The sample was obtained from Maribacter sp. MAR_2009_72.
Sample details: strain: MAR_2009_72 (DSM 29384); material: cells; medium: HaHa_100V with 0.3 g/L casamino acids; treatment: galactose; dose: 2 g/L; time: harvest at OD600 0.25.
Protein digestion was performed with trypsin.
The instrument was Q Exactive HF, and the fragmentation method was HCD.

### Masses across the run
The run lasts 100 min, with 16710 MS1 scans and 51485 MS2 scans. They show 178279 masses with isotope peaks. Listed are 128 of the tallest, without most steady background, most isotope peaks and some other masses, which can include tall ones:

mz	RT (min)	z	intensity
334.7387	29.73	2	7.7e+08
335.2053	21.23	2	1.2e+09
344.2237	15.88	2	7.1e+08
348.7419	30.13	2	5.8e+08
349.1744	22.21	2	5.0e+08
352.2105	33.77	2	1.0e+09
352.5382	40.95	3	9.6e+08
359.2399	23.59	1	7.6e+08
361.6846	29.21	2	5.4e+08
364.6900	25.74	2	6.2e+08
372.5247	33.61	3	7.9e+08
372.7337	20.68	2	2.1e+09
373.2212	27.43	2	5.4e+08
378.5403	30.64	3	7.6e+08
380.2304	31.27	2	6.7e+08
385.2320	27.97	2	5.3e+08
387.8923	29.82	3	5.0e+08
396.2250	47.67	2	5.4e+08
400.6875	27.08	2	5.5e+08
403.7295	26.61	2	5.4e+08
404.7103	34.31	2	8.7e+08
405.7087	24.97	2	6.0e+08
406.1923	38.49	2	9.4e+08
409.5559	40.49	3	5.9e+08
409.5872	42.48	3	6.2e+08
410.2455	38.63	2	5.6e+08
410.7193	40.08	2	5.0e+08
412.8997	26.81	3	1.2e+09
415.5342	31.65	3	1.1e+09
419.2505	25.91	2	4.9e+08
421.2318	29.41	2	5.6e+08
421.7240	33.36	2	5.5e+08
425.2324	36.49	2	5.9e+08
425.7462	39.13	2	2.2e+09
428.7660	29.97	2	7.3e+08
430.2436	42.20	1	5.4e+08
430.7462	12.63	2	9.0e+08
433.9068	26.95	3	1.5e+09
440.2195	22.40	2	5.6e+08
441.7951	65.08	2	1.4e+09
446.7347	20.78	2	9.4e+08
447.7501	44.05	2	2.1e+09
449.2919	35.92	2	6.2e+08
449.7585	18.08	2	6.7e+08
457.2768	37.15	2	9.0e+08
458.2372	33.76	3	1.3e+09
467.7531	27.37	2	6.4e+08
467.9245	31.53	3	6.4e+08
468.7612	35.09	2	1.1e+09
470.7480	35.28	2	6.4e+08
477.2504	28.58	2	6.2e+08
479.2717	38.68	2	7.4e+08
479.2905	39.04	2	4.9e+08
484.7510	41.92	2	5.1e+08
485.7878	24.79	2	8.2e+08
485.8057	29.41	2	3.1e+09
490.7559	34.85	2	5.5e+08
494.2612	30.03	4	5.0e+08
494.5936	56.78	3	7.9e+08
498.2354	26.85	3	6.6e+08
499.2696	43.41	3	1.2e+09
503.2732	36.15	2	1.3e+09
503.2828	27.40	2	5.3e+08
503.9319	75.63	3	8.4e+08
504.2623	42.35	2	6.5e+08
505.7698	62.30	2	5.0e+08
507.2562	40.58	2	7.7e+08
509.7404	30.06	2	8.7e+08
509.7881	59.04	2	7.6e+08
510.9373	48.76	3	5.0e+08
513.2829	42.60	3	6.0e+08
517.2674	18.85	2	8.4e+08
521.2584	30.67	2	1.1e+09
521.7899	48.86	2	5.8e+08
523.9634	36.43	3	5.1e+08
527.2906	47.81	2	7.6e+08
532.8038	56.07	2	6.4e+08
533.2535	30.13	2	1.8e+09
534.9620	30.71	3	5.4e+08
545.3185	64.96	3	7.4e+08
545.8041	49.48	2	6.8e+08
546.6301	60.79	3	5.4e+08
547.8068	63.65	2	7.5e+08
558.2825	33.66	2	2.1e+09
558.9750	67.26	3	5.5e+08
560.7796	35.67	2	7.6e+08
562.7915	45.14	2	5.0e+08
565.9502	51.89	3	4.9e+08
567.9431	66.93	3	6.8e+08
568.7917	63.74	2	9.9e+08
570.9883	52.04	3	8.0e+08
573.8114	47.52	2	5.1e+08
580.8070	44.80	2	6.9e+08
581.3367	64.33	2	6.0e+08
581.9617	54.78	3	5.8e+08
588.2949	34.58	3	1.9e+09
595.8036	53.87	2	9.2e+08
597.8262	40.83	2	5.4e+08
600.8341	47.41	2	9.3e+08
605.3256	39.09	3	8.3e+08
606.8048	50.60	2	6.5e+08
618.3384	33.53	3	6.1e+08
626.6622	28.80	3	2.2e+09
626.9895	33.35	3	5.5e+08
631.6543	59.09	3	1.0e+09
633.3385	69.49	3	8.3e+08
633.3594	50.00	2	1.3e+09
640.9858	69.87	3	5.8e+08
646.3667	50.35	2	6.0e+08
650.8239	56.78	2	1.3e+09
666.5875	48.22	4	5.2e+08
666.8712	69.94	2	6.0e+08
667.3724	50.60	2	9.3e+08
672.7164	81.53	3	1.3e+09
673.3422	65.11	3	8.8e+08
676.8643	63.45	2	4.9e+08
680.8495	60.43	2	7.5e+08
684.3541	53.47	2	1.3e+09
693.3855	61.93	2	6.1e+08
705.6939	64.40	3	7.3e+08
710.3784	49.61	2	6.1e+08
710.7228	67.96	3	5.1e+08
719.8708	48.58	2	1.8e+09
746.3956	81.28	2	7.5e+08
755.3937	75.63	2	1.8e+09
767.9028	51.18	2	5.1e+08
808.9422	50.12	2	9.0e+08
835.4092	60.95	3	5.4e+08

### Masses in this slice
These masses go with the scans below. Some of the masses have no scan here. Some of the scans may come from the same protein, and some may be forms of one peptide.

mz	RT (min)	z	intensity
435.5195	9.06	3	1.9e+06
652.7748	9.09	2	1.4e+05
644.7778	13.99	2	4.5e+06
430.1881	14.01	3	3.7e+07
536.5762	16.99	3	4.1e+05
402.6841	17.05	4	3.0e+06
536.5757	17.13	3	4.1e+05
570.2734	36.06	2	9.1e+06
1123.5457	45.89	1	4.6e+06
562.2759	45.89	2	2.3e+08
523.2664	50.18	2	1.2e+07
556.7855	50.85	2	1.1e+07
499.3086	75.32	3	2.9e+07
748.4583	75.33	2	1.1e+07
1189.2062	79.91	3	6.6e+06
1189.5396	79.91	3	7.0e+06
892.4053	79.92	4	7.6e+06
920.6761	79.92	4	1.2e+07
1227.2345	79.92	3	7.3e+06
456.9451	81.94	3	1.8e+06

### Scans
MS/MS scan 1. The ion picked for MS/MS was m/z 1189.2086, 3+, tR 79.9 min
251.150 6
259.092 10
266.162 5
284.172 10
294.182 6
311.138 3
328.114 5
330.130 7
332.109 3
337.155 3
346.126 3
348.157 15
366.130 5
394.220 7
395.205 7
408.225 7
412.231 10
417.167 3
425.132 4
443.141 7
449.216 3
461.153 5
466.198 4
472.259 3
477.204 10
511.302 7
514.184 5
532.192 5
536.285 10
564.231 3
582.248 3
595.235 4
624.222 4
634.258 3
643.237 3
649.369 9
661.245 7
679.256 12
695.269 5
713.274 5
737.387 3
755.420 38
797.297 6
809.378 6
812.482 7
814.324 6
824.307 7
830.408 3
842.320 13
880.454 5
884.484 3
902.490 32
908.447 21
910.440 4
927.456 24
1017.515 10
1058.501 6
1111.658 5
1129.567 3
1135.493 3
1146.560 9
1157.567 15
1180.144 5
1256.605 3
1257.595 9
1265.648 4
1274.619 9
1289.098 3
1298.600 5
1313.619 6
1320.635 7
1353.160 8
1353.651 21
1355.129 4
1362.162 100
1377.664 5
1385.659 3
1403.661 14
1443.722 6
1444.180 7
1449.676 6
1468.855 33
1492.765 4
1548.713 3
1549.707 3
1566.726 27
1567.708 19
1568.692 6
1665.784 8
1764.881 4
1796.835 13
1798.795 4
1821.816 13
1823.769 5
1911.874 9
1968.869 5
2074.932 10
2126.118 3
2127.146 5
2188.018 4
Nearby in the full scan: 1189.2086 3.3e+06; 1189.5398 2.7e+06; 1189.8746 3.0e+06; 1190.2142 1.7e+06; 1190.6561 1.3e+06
Fragment ions: 284.172 = y2 +HK, 412.231 = y3 +Q, 511.302 = y4 +V, 755.420 = y6 +PF, 902.490 = y7 +F, 1017.515 = y8 +D, 1146.560 = y9 +E, 1274.619 = y10 +Q, 1403.661 = y11 +E, 1566.726 = y12 +Y, 1665.784 = y13 +V, 1796.835 = y14 +M, 1911.874 = y15 +D, 2074.932 = y16 +Y, 2188.018 = y17 +L, 1313.619 = y21^2, 1362.162 = y22^2 +P, 348.157 = b3 +FAE, 477.204 = b4 +E, 564.231 = b5 +S, 679.256 = b6 +D, 842.320 = b7 +Y, 1135.493 = b10 +PPV, 266.162 = y2-18, 394.220 = y3-18, 395.205 = y3-17, 1256.605 = y10-18, 1257.595 = y10-17, 1385.659 = y11-18, 1548.713 = y12-18, 1549.707 = y12-17, 661.245 = b6-18, 824.307 = b7-18, 814.324 = a7, 259.092 = int EE, 294.182 = int PPV, 328.114 = int EES-18, 330.130 = int AEE, 332.109 = int ESD, 346.126 = int EES, 366.130 = int SDY, 408.225 = int PPVN, 461.153 = int EESD, 472.259 = int PFVQ, 536.285 = int PPVNQ, 649.369 = int PPVNQL
Suggested sequence: FAEESDYPPVNQLYDMVYEQEDFPFVQHK at M+1 (confidence 99%)
From: Pyruvate dehydrogenase E1 component subunit alpha (pdhA, A0A1H4JLE7, Maribacter dokdonensis)

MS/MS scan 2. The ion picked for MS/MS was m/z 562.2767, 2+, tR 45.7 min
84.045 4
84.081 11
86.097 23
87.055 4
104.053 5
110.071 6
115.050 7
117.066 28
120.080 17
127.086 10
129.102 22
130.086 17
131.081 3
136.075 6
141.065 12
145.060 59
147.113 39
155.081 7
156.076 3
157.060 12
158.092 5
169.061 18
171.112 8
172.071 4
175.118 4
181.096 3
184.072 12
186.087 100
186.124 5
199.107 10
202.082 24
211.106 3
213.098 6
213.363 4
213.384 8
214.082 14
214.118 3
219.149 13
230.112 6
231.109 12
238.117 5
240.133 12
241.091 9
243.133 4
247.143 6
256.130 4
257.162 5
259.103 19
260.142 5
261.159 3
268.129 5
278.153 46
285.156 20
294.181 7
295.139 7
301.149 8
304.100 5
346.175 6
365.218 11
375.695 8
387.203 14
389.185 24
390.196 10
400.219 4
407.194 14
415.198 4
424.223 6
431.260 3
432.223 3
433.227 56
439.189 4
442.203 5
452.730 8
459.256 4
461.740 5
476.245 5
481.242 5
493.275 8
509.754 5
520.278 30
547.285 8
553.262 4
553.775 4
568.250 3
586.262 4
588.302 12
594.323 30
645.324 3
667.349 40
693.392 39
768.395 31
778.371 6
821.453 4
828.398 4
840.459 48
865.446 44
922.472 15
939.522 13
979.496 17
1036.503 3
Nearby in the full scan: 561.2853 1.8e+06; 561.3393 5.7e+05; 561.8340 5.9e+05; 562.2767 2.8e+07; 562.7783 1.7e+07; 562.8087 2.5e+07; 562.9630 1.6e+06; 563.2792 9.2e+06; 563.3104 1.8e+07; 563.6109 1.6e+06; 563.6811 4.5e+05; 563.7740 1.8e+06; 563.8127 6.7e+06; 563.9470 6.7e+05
Fragment ions: 147.113 = y1 +K, 278.153 = y2 +M, 407.194 = y3 +E, 520.278 = y4 +L, 667.349 = y5 +F, 768.395 = y6 +T, 865.446 = y7 +P, 433.227 = y7^2, 922.472 = y8 +G, 461.740 = y8^2, 979.496 = y9 +G, 1036.503 = y10 +G, 145.060 = b2 +SG, 202.082 = b3 +G, 259.103 = b4 +G, 129.102 = y1-18, 130.086 = y1-17, 260.142 = y2-18, 389.185 = y3-18, 375.695 = y6-18^2, 424.223 = y7-18^2, 452.730 = y8-18^2, 481.242 = y9-18^2, 509.754 = y10-18^2, 184.072 = b3-18, 241.091 = b4-18, 439.189 = b6-18, 586.262 = b7-18, 117.066 = a2, 231.109 = a4, 87.055 = int GG-28, 115.050 = int GG, 127.086 = int GP-28, 155.081 = int GP, 171.112 = int PT-28, 172.071 = int GGG, 181.096 = int PT-18, 199.107 = int PT, 238.117 = int GPT-18, 243.133 = int LE, 256.130 = int GPT, 261.159 = int FL, 346.175 = int PTF, 459.256 = int PTFL, 588.302 = int PTFLE, 84.045 = imm(E-18), 84.081 = imm(K-17), 86.097 = imm(L/I), 104.053 = imm(M), 120.080 = imm(F)
Suggested sequence: SGGGPTFLEMK (confidence 99%)
From: Pyruvate dehydrogenase E1 component subunit alpha (pdhA, A0A1H4JLE7, Maribacter dokdonensis)
Probable second peptide in the scan: ANVFVTQAFK/2 at m/z 562.81, with 186.087 = b2, 285.156 = b3, 294.181 = y2, 365.218 = y3, 432.223 = b4, 493.275 = y4, 594.323 = y5, 693.392 = y6, 840.459 = y7, 939.522 = y8

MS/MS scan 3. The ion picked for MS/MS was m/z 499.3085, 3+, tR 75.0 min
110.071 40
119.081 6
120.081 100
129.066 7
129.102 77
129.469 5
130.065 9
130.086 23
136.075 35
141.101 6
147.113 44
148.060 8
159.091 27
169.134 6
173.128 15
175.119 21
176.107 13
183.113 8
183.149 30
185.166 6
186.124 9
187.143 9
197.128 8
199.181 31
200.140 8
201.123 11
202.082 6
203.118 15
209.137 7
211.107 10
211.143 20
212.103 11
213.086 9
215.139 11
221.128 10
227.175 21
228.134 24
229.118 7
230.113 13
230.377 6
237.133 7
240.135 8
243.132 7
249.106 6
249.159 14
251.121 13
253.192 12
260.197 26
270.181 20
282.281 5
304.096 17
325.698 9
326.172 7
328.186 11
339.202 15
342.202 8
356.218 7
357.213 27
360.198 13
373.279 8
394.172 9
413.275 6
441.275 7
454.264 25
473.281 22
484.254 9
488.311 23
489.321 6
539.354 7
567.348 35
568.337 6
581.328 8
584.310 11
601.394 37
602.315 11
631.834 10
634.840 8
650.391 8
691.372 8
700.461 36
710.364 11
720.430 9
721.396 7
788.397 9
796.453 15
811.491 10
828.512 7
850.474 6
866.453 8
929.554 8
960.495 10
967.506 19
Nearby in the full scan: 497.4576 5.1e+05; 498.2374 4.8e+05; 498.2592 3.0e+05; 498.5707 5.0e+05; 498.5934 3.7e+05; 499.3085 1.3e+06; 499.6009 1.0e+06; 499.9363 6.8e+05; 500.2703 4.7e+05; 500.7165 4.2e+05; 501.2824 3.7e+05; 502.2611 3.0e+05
Fragment ions: 147.113 = y1 +K, 260.197 = y2 +I, 373.279 = y3 +I, 187.143 = y3^2, 488.311 = y4 +D, 601.394 = y5 +L, 700.461 = y6 +V, 828.512 = y7 +Q, 929.554 = y8 +T, 357.213 = b3 +KID, 454.264 = b4 +P, 567.348 = b5 +I, 796.453 = b7 +TQ, 129.102 = y1-18, 130.086 = y1-17, 811.491 = y7-17, 339.202 = b3-18, 650.391 = b6-18, 325.698 = b6-18^2, 539.354 = a5, 326.172 = int IDP, 328.186 = int VLD, 342.202 = int LDI
Suggested sequence: KIDPITQVLDIIK (confidence 99%)
From: Pyruvate dehydrogenase E1 component subunit alpha (pdhA, A0A1H4JLE7, Maribacter dokdonensis)

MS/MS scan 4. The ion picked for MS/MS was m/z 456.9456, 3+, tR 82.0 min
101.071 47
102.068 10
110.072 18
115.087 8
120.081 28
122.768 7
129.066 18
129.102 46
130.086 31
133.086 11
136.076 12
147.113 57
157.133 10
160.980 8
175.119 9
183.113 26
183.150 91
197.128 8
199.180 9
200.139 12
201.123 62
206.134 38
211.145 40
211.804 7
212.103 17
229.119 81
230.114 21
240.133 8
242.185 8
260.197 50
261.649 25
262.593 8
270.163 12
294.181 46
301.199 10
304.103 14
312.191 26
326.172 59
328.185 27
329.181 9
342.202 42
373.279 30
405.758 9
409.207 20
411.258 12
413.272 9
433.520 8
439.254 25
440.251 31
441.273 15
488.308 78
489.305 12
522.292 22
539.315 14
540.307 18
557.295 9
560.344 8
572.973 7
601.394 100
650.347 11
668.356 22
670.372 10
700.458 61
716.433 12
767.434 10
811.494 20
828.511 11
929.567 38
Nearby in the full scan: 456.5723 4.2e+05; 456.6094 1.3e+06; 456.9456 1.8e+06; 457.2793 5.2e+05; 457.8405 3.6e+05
Fragment ions: 147.113 = y1 +K, 260.197 = y2 +I, 373.279 = y3 +I, 488.308 = y4 +D, 601.394 = y5 +L, 301.199 = y5^2, 700.458 = y6 +V, 828.511 = y7 +Q, 929.567 = y8 +T, 229.119 = b2 +ID, 326.172 = b3 +P, 439.254 = b4 +I, 540.307 = b5 +T, 668.356 = b6 +Q, 767.434 = b7 +V, 129.102 = y1-18, 130.086 = y1-17, 242.185 = y2-18, 811.494 = y7-17, 405.758 = y7-18^2, 522.292 = b5-18, 650.347 = b6-18, 201.123 = a2, 411.258 = a4, 183.150 = int PI-28, 211.145 = int PI, 212.103 = int TQ-18, 230.114 = int TQ, 294.181 = int PIT-18, 312.191 = int PIT, 328.185 = int VLD, 329.181 = int TQV, 342.202 = int LDI, 440.251 = int PITQ, 441.273 = int VLDI, 101.071 = imm(Q)
Suggested sequence: IDPITQVLDIIK at M+1 (confidence 99%)
From: Pyruvate dehydrogenase E1 component subunit alpha (pdhA, A0A1H4JLE7, Maribacter dokdonensis)

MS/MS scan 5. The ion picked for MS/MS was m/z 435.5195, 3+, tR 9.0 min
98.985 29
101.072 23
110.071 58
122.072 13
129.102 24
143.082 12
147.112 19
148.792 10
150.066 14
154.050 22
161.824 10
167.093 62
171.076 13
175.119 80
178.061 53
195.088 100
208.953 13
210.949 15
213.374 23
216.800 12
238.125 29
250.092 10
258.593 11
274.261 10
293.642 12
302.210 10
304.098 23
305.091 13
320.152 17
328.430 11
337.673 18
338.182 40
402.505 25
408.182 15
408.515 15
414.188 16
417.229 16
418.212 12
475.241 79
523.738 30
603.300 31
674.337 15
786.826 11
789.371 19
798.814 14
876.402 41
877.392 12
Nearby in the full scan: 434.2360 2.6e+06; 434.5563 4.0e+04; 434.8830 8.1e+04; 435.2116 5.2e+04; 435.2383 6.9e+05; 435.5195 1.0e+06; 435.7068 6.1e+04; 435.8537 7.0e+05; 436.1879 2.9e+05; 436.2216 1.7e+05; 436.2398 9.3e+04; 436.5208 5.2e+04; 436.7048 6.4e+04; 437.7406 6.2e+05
Fragment ions: 175.119 = y1 +R, 338.182 = y2 +Y, 475.241 = y3 +H, 238.125 = y3^2, 603.300 = y4 +Q, 674.337 = y5 +A, 337.673 = y5^2, 789.371 = y6 +D, 876.402 = y7 +S, 195.088 = b2 +GH, 293.642 = y4-17^2, 167.093 = a2, 414.188 = precursor-64^3, 101.072 = imm(Q), 110.071 = imm(H)
Suggested sequence: GHSM[+15.9949]SDAQHYR (confidence 99%)
From: Pyruvate dehydrogenase E1 component subunit alpha (pdhA, A0A1H4JLE7, Maribacter dokdonensis)

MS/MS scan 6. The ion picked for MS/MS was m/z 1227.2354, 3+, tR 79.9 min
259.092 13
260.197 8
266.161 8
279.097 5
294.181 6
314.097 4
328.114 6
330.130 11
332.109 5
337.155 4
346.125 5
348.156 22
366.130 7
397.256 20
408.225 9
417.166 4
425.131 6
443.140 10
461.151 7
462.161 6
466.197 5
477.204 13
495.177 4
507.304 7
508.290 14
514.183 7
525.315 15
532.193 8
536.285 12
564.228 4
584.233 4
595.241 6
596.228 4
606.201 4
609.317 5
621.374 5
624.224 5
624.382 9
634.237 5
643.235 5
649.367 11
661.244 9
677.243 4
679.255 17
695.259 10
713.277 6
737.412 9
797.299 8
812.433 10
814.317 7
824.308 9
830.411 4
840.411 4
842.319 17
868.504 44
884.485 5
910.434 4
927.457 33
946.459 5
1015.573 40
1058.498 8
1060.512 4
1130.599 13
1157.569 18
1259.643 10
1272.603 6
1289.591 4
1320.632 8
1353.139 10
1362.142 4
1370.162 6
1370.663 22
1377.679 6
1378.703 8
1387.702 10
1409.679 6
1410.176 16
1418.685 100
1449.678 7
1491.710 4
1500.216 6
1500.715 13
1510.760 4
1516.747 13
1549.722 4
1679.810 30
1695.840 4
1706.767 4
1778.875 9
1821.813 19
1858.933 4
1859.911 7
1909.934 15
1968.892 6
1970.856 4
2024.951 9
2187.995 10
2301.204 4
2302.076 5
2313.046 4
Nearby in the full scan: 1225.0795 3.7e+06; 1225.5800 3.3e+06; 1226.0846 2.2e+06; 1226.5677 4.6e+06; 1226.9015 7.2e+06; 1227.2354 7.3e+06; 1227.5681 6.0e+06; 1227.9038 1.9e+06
Fragment ions: 260.197 = y2 +KI, 397.256 = y3 +H, 525.315 = y4 +Q, 624.382 = y5 +V, 868.504 = y7 +PF, 1015.573 = y8 +F, 508.290 = y8^2, 1130.599 = y9 +D, 1259.643 = y10 +E, 1387.702 = y11 +Q, 1516.747 = y12 +E, 1679.810 = y13 +Y, 840.411 = y13^2, 1778.875 = y14 +V, 2024.951 = y16 +DM, 2187.995 = y17 +Y, 1370.162 = y22^2, 1418.685 = y23^2 +P, 1500.216 = y24^2 +Y, 348.156 = b3 +FAE, 564.228 = b5 +ES, 679.255 = b6 +D, 842.319 = b7 +Y, 507.304 = y4-18, 1370.663 = y11-17, 946.459 = y15-18^2, 1409.679 = y23-18^2, 1410.176 = y23-17^2, 1491.710 = y24-17^2, 661.244 = b6-18, 824.308 = b7-18, 259.092 = int EE, 266.161 = int HK, 279.097 = int DY, 294.181 = int PPV, 314.097 = int ESD-18, 328.114 = int EES-18, 330.130 = int AEE, 332.109 = int ESD, 346.125 = int EES, 366.130 = int SDY, 408.225 = int PPVN, 461.151 = int EESD, 536.285 = int PPVNQ, 609.317 = int PFVQH, 649.367 = int PPVNQL, 737.412 = int PFVQHK, 1500.715 = y24^2 13C
Suggested sequence: FAEESDYPPVNQLYDMVYEQEDFPFVQHKI at M+2 (confidence 99%)
From: Pyruvate dehydrogenase E1 component subunit alpha (pdhA, A0A1H4JLE7, Maribacter dokdonensis)

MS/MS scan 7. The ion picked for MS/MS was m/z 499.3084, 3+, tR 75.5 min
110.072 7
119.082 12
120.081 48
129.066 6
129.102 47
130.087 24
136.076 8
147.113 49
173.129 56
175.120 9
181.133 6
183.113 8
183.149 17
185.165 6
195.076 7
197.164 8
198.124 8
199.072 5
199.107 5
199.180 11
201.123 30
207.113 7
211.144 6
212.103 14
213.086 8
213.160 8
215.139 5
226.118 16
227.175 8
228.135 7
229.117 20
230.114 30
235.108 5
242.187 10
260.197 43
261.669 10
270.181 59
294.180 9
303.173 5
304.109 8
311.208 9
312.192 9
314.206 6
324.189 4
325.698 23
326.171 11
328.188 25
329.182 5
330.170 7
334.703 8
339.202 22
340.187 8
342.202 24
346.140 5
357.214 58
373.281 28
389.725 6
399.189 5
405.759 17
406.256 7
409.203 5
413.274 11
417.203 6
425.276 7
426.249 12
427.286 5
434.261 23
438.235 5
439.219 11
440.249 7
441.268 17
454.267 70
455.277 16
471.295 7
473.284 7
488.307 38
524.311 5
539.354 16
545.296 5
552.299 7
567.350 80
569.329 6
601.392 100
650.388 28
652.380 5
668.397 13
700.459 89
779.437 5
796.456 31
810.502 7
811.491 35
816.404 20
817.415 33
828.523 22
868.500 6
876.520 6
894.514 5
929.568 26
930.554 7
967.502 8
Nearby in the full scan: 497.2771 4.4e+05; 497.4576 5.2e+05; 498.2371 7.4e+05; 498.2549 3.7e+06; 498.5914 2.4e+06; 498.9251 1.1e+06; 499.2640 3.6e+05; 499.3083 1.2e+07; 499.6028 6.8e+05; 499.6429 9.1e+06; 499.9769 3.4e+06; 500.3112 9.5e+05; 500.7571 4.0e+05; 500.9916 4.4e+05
The same precursor as scan 3. Shared peaks include scan 3's y1, y2, y3, y4, y5, y6, y7 and y8.
Fragment ions: 147.113 = y1 +K, 260.197 = y2 +I, 373.281 = y3 +I, 488.307 = y4 +D, 601.392 = y5 +L, 700.459 = y6 +V, 828.523 = y7 +Q, 929.568 = y8 +T, 242.187 = b2 +KI, 357.214 = b3 +D, 454.267 = b4 +P, 567.350 = b5 +I, 668.397 = b6 +T, 334.703 = b6^2, 796.456 = b7 +Q, 129.102 = y1-18, 130.087 = y1-17, 810.502 = y7-18, 811.491 = y7-17, 405.759 = y7-18^2, 339.202 = b3-18, 340.187 = b3-17, 650.388 = b6-18, 325.698 = b6-18^2, 779.437 = b7-17, 389.725 = b7-18^2, 539.354 = a5, 183.149 = int PI-28, 185.165 = int VL-28, 199.180 = int II-28, 201.123 = int ID-28, 211.144 = int PI, 212.103 = int TQ-18, 213.086 = int DP, 213.160 = int VL, 215.139 = int IT, 227.175 = int II, 228.135 = int QV, 229.117 = int ID, 230.114 = int TQ, 294.180 = int PIT-18, 312.192 = int PIT, 326.171 = int IDP, 328.188 = int VLD, 329.182 = int TQV, 342.202 = int LDI, 440.249 = int PITQ, 441.268 = int VLDI
Suggested sequence: KIDPITQVLDIIK (confidence 99%)
From: Pyruvate dehydrogenase E1 component subunit alpha (pdhA, A0A1H4JLE7, Maribacter dokdonensis)

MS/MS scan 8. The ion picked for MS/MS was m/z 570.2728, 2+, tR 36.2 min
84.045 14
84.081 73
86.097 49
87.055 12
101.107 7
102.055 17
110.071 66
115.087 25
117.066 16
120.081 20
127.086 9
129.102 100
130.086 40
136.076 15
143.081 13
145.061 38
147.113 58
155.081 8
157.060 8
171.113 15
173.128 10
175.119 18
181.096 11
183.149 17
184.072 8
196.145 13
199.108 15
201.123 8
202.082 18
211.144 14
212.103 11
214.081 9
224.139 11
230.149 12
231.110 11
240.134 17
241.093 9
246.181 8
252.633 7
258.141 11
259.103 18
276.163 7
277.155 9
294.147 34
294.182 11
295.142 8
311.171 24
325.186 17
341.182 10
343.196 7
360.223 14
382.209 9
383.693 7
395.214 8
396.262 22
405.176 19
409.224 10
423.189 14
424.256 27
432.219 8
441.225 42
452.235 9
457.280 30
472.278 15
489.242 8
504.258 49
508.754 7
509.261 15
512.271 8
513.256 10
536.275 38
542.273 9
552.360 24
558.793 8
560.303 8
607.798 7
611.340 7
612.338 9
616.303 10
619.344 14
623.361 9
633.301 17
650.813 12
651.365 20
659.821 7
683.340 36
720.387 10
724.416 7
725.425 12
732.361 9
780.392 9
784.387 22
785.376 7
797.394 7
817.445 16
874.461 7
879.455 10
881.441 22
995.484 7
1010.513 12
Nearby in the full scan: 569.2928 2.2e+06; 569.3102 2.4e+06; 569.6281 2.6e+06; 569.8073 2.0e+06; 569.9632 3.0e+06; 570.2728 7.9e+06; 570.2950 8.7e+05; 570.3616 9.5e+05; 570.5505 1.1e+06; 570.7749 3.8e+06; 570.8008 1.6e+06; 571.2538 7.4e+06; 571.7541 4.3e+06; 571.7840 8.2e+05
Against scan 2, the neutral mass is about 15.99 Da heavier. Shared peaks include that scan's b2, b3, b4 and y1. Moved by the same mass: that scan's y2 to 294.147, y3 to 423.189, y4 to 536.275, y5 to 683.340, y6 to 784.387.
Fragment ions: 147.113 = y1 +K, 294.147 = y2 +M[+15.9949], 423.189 = y3 +E, 536.275 = y4 +L, 683.340 = y5 +F, 784.387 = y6 +T, 881.441 = y7 +P, 441.225 = y7^2, 995.484 = y9 +GG, 145.061 = b2 +SG, 202.082 = b3 +G, 259.103 = b4 +G, 129.102 = y1-18, 130.086 = y1-17, 230.149 = y2-64, 405.176 = y3-18, 472.278 = y4-64, 619.344 = y5-64, 720.387 = y6-64, 383.693 = y6-18^2, 817.445 = y7-64, 409.224 = y7-64^2, 432.219 = y7-18^2, 874.461 = y8-64, 489.242 = y9-18^2, 184.072 = b3-18, 241.093 = b4-18, 117.066 = a2, 231.110 = a4, 212.103 = int GGP, 84.045 = imm(E-18), 84.081 = imm(K-17), 86.097 = imm(L/I), 101.107 = imm(K), 102.055 = imm(E), 120.081 = imm(F)
Suggested sequence: SGGGPTFLEM[+15.9949]K (confidence 99%)
From: Pyruvate dehydrogenase E1 component subunit alpha (pdhA, A0A1H4JLE7, Maribacter dokdonensis)

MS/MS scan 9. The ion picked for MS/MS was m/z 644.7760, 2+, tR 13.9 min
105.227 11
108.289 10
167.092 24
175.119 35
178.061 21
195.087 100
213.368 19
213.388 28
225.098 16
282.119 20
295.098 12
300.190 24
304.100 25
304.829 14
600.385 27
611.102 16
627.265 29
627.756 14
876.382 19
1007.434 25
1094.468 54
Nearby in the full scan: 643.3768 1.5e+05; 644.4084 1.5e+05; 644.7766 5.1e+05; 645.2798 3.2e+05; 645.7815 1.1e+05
Fragment ions: 175.119 = y1 +R, 1007.434 = y8, 1094.468 = y9 +S, 195.087 = b2 +GH, 282.119 = b3 +S, 167.092 = a2, 225.098 = int HS
Suggested sequence: GHSMSDAQHYR (confidence 90%)
From: Pyruvate dehydrogenase E1 component subunit alpha (pdhA, A0A1H4JLE7, Maribacter dokdonensis)

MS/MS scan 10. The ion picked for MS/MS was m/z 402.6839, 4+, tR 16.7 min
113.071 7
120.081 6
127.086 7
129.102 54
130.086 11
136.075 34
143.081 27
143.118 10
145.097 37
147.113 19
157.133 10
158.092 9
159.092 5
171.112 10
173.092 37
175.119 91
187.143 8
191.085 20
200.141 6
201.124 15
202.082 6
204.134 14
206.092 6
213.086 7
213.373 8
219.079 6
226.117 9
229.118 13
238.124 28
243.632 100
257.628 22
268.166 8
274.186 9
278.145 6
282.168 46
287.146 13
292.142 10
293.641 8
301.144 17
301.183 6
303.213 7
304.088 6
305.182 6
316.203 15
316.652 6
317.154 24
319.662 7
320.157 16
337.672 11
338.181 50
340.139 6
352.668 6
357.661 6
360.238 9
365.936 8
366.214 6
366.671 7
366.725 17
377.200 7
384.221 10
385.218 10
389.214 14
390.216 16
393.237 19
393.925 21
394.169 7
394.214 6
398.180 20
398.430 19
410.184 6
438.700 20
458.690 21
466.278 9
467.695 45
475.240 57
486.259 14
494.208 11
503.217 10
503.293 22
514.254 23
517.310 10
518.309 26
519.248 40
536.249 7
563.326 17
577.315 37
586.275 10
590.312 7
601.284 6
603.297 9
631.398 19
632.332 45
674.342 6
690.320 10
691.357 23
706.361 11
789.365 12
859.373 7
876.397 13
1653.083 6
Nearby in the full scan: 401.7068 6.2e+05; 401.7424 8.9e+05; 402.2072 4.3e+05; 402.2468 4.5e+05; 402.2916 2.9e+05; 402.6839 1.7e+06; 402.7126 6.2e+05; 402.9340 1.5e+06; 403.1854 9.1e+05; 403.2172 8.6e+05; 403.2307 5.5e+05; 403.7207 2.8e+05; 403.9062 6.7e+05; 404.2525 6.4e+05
Relative to scan 9, the neutral mass is about 319.17 Da heavier. Recurring here: that scan's y1. Shifted by that mass: that scan's b2 to 514.254 (b4 here), b3 to 601.284 (b5 here).
Fragment ions: 175.119 = y1 +R, 338.181 = y2 +Y, 475.240 = y3 +H, 238.124 = y3^2, 603.297 = y4 +Q, 674.342 = y5 +A, 337.672 = y5^2, 789.365 = y6 +D, 876.397 = y7 +S, 438.700 = y7^2, 377.200 = b3 +YRG, 514.254 = b4 +H, 257.628 = b4^2, 601.284 = b5 +S, 301.144 = b5^2, 366.671 = b6^2 +M, 410.184 = b7^2 +S, 467.695 = b8^2 +D, 503.217 = b9^2 +A, 158.092 = y1-17, 586.275 = y4-17, 293.641 = y4-17^2, 859.373 = y7-17, 292.142 = b5-18^2, 357.661 = b6-18^2, 458.690 = b8-18^2, 494.208 = b9-18^2, 486.259 = a4, 398.180 = precursor-18^4, 398.430 = precursor-17^4, 136.075 = imm(Y)
Suggested sequence: YRGHSMSDAQHYR (confidence 99%)
From: Pyruvate dehydrogenase E1 component subunit alpha (pdhA, A0A1H4JLE7, Maribacter dokdonensis)

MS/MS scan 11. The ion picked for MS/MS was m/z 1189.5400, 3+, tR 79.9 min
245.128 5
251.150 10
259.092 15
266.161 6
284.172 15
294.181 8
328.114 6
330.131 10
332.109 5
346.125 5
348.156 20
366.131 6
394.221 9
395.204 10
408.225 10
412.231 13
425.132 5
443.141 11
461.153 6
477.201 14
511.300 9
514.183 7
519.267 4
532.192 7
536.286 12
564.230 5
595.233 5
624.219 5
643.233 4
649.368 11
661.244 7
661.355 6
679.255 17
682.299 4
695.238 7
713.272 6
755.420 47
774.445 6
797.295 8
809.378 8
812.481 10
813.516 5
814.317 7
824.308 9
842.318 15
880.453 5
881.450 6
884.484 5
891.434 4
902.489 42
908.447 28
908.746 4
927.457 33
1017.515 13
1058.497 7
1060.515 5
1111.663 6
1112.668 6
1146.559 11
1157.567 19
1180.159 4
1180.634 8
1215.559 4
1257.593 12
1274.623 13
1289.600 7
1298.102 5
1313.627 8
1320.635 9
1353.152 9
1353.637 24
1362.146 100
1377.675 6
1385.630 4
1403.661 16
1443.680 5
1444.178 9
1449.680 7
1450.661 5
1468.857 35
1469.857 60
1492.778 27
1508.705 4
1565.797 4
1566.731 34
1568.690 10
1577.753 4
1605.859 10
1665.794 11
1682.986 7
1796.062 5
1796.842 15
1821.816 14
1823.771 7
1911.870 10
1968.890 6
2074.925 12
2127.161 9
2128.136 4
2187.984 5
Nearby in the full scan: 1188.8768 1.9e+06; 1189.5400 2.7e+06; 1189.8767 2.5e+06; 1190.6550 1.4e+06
Fragment ions: 284.172 = y2 +HK, 412.231 = y3 +Q, 511.300 = y4 +V, 755.420 = y6 +PF, 902.489 = y7 +F, 1017.515 = y8 +D, 1146.559 = y9 +E, 1274.623 = y10 +Q, 1403.661 = y11 +E, 1566.731 = y12 +Y, 1665.794 = y13 +V, 1796.842 = y14 +M, 1911.870 = y15 +D, 2074.925 = y16 +Y, 1215.559 = y19^2 +NQL, 1313.627 = y21^2 +PV, 1362.146 = y22^2 +P, 1443.680 = y23^2 +Y, 348.156 = b3 +FAE, 477.201 = b4 +E, 564.230 = b5 +S, 679.255 = b6 +D, 842.318 = b7 +Y, 266.161 = y2-18, 394.221 = y3-18, 395.204 = y3-17, 1257.593 = y10-17, 1353.152 = y22-18^2, 1353.637 = y22-17^2, 661.244 = b6-18, 824.308 = b7-18, 245.128 = int FP, 259.092 = int EE, 294.181 = int PPV, 328.114 = int EES-18, 330.131 = int AEE, 332.109 = int ESD, 346.125 = int EES, 366.131 = int SDY, 408.225 = int PPVN, 461.153 = int EESD, 536.286 = int PPVNQ, 649.368 = int PPVNQL, 1444.178 = y23^2 13C
Suggested sequence: FAEESDYPPVNQLYDMVYEQEDFPFVQHK at M+2 (confidence 99%)
From: Pyruvate dehydrogenase E1 component subunit alpha (pdhA, A0A1H4JLE7, Maribacter dokdonensis)

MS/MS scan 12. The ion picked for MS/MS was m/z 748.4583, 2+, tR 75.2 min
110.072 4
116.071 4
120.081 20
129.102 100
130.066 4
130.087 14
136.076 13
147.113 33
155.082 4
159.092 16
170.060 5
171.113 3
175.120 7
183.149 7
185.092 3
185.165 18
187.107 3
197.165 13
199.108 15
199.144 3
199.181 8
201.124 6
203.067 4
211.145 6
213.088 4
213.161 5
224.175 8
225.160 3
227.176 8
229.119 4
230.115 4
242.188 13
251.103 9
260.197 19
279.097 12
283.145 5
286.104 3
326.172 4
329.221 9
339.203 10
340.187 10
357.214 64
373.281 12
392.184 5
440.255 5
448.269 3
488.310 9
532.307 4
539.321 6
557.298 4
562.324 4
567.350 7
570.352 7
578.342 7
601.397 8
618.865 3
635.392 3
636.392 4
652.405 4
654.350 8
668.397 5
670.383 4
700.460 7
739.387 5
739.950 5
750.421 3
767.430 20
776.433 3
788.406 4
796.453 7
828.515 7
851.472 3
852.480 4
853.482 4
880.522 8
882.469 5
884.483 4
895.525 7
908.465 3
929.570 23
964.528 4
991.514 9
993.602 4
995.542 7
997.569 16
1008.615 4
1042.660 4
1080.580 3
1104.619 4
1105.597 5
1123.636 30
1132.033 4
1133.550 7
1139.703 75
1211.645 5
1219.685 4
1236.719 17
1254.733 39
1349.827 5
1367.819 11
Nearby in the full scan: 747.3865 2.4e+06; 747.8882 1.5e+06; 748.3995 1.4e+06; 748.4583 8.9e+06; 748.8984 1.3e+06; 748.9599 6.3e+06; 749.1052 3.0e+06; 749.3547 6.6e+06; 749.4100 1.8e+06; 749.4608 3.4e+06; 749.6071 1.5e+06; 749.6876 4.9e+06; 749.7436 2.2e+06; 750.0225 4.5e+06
Same neutral mass as scan 7, in a different charge state and at about the same time. Recurring here: scan 7's y1, y2, y3, y4, y5, y6, y7 and y8.
Fragment ions: 147.113 = y1 +K, 260.197 = y2 +I, 373.281 = y3 +I, 488.310 = y4 +D, 601.397 = y5 +L, 700.460 = y6 +V, 828.515 = y7 +Q, 929.570 = y8 +T, 1042.660 = y9 +I, 1139.703 = y10 +P, 570.352 = y10^2, 1254.733 = y11 +D, 1367.819 = y12 +I, 242.188 = b2 +KI, 357.214 = b3 +D, 567.350 = b5 +PI, 668.397 = b6 +T, 796.453 = b7 +Q, 895.525 = b8 +V, 448.269 = b8^2, 1008.615 = b9 +L, 1123.636 = b10 +D, 562.324 = b10^2, 1236.719 = b11 +I, 618.865 = b11^2, 129.102 = y1-18, 130.087 = y1-17, 224.175 = b2-18, 225.160 = b2-17, 339.203 = b3-18, 340.187 = b3-17, 1219.685 = b11-17, 329.221 = a3, 739.950 = precursor-17^2, 183.149 = int PI-28, 185.092 = int DP-28, 185.165 = int VL-28, 199.181 = int II-28, 201.124 = int ID-28, 211.145 = int PI, 213.088 = int DP, 213.161 = int VL, 227.176 = int II, 229.119 = int ID, 230.115 = int TQ, 326.172 = int IDP, 539.321 = int PITQV, 652.405 = int PITQVL
Suggested sequence: KIDPITQVLDIIK (confidence 99%)
From: Pyruvate dehydrogenase E1 component subunit alpha (pdhA, A0A1H4JLE7, Maribacter dokdonensis)

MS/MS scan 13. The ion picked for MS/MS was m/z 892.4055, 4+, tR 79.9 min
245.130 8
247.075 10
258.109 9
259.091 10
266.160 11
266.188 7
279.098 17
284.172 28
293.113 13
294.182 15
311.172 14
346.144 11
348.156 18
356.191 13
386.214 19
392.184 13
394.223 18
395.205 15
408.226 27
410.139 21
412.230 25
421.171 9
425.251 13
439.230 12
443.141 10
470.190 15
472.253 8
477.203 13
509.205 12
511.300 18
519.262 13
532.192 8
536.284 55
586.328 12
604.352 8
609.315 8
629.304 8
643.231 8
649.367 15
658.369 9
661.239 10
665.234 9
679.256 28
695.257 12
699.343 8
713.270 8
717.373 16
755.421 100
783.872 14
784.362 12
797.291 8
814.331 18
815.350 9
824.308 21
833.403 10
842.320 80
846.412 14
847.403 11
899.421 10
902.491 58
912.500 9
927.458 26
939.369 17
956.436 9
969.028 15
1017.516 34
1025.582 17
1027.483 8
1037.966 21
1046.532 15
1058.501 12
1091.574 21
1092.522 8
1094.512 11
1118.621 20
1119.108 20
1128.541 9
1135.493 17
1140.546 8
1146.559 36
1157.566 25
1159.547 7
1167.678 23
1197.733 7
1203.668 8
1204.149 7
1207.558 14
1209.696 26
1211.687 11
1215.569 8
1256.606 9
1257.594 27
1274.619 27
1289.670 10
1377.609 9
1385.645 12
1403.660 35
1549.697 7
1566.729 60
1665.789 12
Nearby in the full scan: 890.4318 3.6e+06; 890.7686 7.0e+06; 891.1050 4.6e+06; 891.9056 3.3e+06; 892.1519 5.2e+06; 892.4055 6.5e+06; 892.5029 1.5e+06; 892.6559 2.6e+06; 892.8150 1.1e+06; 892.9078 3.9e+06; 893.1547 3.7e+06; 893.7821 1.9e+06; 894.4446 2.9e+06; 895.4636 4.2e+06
Fragment ions: 284.172 = y2 +HK, 412.230 = y3 +Q, 511.300 = y4 +V, 658.369 = y5 +F, 755.421 = y6 +P, 902.491 = y7 +F, 1017.516 = y8 +D, 1146.559 = y9 +E, 1274.619 = y10 +Q, 1403.660 = y11 +E, 1566.729 = y12 +Y, 783.872 = y12^2, 1665.789 = y13 +V, 833.403 = y13^2, 956.436 = y15^2 +DM, 1037.966 = y16^2 +Y, 1094.512 = y17^2 +L, 1215.569 = y19^2 +NQ, 348.156 = b3 +FAE, 477.203 = b4 +E, 679.256 = b6 +SD, 842.320 = b7 +Y, 939.369 = b8 +P, 1135.493 = b10 +PV, 1377.609 = b12 +NQ, 266.160 = y2-18, 394.223 = y3-18, 395.205 = y3-17, 1128.541 = y9-18, 1256.606 = y10-18, 1257.594 = y10-17, 629.304 = y10-17^2, 1385.645 = y11-18, 1549.697 = y12-17, 824.308 = b7-18, 814.331 = a7, 245.130 = int FP, 247.075 = int DM, 258.109 = int EQ, 259.091 = int EE, 279.098 = int DY, 293.113 = int YE, 294.182 = int PPV, 311.172 = int PVN, 346.144 = int DMV, 356.191 = int NQL, 392.184 = int LYD, 408.226 = int PPVN, 410.139 = int YDM, 421.171 = int YEQ, 439.230 = int PVNQ, 472.253 = int PFVQ, 509.205 = int YDMV, 536.284 = int PPVNQ, 609.315 = int PFVQH, 649.367 = int PPVNQL
Suggested sequence: FAEESDYPPVNQLYDMVYEQEDFPFVQHK at M+2 (confidence 98%)
From: Pyruvate dehydrogenase E1 component subunit alpha (pdhA, A0A1H4JLE7, Maribacter dokdonensis)

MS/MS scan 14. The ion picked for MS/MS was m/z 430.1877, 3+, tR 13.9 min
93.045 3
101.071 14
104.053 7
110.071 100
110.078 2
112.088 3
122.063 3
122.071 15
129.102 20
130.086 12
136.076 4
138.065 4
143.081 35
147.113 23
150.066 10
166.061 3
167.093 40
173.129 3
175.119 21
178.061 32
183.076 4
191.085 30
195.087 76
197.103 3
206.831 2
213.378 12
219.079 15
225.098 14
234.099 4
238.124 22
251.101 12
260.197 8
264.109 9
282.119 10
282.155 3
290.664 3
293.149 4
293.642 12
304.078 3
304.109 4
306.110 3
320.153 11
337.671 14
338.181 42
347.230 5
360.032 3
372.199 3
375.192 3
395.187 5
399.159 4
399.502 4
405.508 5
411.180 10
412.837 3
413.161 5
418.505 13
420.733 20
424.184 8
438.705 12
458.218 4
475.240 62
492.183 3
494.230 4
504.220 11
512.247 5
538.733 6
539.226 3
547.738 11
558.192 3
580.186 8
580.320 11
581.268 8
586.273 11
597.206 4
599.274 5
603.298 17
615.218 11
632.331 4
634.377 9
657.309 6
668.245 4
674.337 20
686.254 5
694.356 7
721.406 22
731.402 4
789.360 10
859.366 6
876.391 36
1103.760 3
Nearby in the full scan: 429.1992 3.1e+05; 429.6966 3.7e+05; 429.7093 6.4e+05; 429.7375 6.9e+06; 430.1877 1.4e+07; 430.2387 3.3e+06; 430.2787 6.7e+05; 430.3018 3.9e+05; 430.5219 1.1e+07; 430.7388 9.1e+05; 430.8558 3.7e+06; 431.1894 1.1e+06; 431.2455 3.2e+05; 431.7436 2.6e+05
Same neutral mass as scan 9, at another charge and at about the same time. Shared peaks include scan 9's b2, b3 and y1.
Fragment ions: 175.119 = y1 +R, 338.181 = y2 +Y, 475.240 = y3 +H, 238.124 = y3^2, 603.298 = y4 +Q, 674.337 = y5 +A, 337.671 = y5^2, 789.360 = y6 +D, 395.187 = y6^2, 876.391 = y7 +S, 438.705 = y7^2, 504.220 = y8^2 +M, 547.738 = y9^2 +S, 411.180 = y10^3 +H, 195.087 = b2 +GH, 282.119 = b3 +S, 413.161 = b4 +M, 615.218 = b6 +SD, 686.254 = b7 +A, 458.218 = y3-17, 586.273 = y4-17, 293.642 = y4-17^2, 657.309 = y5-17, 859.366 = y7-17, 538.733 = y9-18^2, 539.226 = y9-17^2, 264.109 = b3-18, 597.206 = b6-18, 668.245 = b7-18, 167.093 = a2, 424.184 = precursor-18^3, 191.085 = int SM-28, 197.103 = int HS-28, 219.079 = int SM, 225.098 = int HS, 306.110 = int SMS, 101.071 = imm(Q), 104.053 = imm(M), 110.071 = imm(H), 112.088 = imm(R-17), 136.076 = imm(Y)
Suggested sequence: GHSMSDAQHYR (confidence 99%)
From: Pyruvate dehydrogenase E1 component subunit alpha (pdhA, A0A1H4JLE7, Maribacter dokdonensis)

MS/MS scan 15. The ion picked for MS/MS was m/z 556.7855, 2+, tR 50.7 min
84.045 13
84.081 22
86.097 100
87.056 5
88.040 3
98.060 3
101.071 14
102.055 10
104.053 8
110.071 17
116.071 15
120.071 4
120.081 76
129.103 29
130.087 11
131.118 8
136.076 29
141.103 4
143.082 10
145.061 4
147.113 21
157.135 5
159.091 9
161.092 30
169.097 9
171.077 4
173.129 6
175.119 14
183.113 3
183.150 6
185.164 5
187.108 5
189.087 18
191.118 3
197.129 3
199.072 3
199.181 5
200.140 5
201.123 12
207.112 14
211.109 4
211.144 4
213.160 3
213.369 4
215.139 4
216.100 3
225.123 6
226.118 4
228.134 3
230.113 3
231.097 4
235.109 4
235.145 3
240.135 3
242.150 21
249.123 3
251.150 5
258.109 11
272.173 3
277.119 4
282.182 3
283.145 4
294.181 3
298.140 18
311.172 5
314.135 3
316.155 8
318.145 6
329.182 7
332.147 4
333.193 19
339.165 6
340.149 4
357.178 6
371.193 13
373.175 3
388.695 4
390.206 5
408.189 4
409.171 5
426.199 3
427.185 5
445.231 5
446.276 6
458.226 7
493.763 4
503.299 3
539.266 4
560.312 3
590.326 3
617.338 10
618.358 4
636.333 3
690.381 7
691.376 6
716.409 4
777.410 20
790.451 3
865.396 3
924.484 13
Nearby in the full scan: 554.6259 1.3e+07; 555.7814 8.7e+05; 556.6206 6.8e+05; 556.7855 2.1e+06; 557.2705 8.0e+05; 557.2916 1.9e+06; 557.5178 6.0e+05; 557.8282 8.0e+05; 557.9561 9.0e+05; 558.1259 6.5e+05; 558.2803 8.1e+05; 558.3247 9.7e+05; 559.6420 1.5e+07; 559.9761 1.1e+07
Fragment ions: 147.113 = y1 +K, 333.193 = y2 +W, 446.276 = y3 +I, 690.381 = y5 +TE[+14.0157], 777.410 = y6 +S, 924.484 = y7 +F, 189.087 = b2 +TS, 129.103 = y1-18, 130.087 = y1-17, 171.077 = b2-18, 318.145 = b3-18, 161.092 = a2, 314.135 = int STE[+14.0157]-18, 332.147 = int STE[+14.0157], 445.231 = int STE[+14.0157]I, 84.081 = imm(K-17), 86.097 = imm(L/I), 120.081 = imm(F), 159.091 = imm(W)
Suggested sequence: TSFSTE[+14.0157]IWK (confidence 90%)
From: Pyruvate dehydrogenase E1 component subunit alpha (pdhA, A0A1H4JLE7, Maribacter dokdonensis)

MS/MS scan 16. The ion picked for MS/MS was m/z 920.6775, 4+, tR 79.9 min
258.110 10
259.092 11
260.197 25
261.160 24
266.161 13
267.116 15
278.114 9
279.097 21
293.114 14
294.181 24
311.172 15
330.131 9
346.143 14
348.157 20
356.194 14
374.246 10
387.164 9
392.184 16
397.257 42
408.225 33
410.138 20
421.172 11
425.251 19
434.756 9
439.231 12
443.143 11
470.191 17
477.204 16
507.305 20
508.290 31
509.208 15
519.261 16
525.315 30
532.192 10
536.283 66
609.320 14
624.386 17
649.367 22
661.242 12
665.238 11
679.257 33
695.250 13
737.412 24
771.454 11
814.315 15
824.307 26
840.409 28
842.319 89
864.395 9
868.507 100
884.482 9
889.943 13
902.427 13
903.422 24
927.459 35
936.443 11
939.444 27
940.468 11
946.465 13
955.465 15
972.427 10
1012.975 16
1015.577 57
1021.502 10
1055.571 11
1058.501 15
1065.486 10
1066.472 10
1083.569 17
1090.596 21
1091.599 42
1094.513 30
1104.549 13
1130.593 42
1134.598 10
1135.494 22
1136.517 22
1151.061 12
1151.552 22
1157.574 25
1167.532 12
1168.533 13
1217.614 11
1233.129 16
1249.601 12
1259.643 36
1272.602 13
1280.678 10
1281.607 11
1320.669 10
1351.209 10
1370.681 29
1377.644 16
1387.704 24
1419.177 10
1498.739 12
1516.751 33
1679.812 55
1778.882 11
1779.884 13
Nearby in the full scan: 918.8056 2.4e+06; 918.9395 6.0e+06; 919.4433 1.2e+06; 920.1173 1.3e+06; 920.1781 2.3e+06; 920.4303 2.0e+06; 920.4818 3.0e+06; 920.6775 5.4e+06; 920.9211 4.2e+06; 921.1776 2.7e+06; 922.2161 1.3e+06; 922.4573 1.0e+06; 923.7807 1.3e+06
Fragment ions: 260.197 = y2 +KI, 397.257 = y3 +H, 525.315 = y4 +Q, 624.386 = y5 +V, 771.454 = y6 +F, 868.507 = y7 +P, 434.756 = y7^2, 1015.577 = y8 +F, 508.290 = y8^2, 1130.593 = y9 +D, 1259.643 = y10 +E, 1387.704 = y11 +Q, 1516.751 = y12 +E, 1679.812 = y13 +Y, 840.409 = y13^2, 1778.882 = y14 +V, 889.943 = y14^2, 955.465 = y15^2 +M, 1012.975 = y16^2 +D, 1094.513 = y17^2 +Y, 1151.061 = y18^2 +L, 348.157 = b3 +FAE, 477.204 = b4 +E, 679.257 = b6 +SD, 842.319 = b7 +Y, 1135.494 = b10 +PPV, 507.305 = y4-18, 1370.681 = y11-17, 1498.739 = y12-18, 946.465 = y15-18^2, 661.242 = b6-18, 824.307 = b7-18, 258.110 = int EQ, 259.092 = int EE, 266.161 = int HK, 279.097 = int DY, 293.114 = int YE, 294.181 = int PPV, 311.172 = int PVN, 330.131 = int AEE, 346.143 = int DMV, 356.194 = int NQL, 392.184 = int LYD, 408.225 = int PPVN, 410.138 = int YDM, 421.172 = int YEQ, 439.231 = int PVNQ, 509.208 = int YDMV, 519.261 = int NQLY, 536.283 = int PPVNQ, 609.320 = int PFVQH, 649.367 = int PPVNQL, 737.412 = int PFVQHK, 1779.884 = y14 13C
Suggested sequence: FAEESDYPPVNQLYDMVYEQEDFPFVQHKI at M+2 (confidence 55%); else FAEESDYPPVN[+0.9840]QLYDMVYEQEDFPFVQHKI at M+1 (confidence 30%); else FAEESDYPPVNQ[+0.9840]LYDMVYEQEDFPFVQHKI at M+1 (confidence 10%)
From: Pyruvate dehydrogenase E1 component subunit alpha (pdhA, A0A1H4JLE7, Maribacter dokdonensis)

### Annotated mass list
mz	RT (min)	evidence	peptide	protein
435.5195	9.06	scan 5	GHSM[+15.9949]SDAQHYR	pdhA
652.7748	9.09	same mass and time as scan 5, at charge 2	GHSM[+15.9949]SDAQHYR	pdhA
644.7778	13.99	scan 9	GHSMSDAQHYR	pdhA
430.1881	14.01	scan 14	GHSMSDAQHYR	pdhA
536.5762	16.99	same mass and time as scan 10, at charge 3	YRGHSMSDAQHYR	pdhA
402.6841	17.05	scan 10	YRGHSMSDAQHYR	pdhA
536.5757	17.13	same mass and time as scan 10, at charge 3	YRGHSMSDAQHYR	pdhA
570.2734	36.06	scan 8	SGGGPTFLEM[+15.9949]K	pdhA
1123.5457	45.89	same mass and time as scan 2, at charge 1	SGGGPTFLEMK	pdhA
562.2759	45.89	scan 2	SGGGPTFLEMK	pdhA
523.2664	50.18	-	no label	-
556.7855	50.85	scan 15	TSFSTE[+14.0157]IWK	pdhA
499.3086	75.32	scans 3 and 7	KIDPITQVLDIIK	pdhA
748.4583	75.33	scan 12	KIDPITQVLDIIK	pdhA
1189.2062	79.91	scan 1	FAEESDYPPVNQLYDMVYEQEDFPFVQHK at M+1	pdhA
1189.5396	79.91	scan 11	FAEESDYPPVNQLYDMVYEQEDFPFVQHK at M+2	pdhA
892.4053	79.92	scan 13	FAEESDYPPVNQLYDMVYEQEDFPFVQHK at M+2	pdhA
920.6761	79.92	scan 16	FAEESDYPPVNQLYDMVYEQEDFPFVQHKI at M+2 (uncertain)	pdhA
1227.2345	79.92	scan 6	FAEESDYPPVNQLYDMVYEQEDFPFVQHKI at M+2	pdhA
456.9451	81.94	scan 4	IDPITQVLDIIK at M+1	pdhA

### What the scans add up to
- Scans 1, 2, 3, 4, 5, 6, 7, 8, 9, 10, 11, 12, 13, 14, 15 and 16: 8 peptides of Pyruvate dehydrogenase E1 component subunit alpha (pdhA, A0A1H4JLE7, Maribacter dokdonensis). These scans cover residues 187-195, 228-238, 242-254, 264-276 and 303-332 of its 332 residues.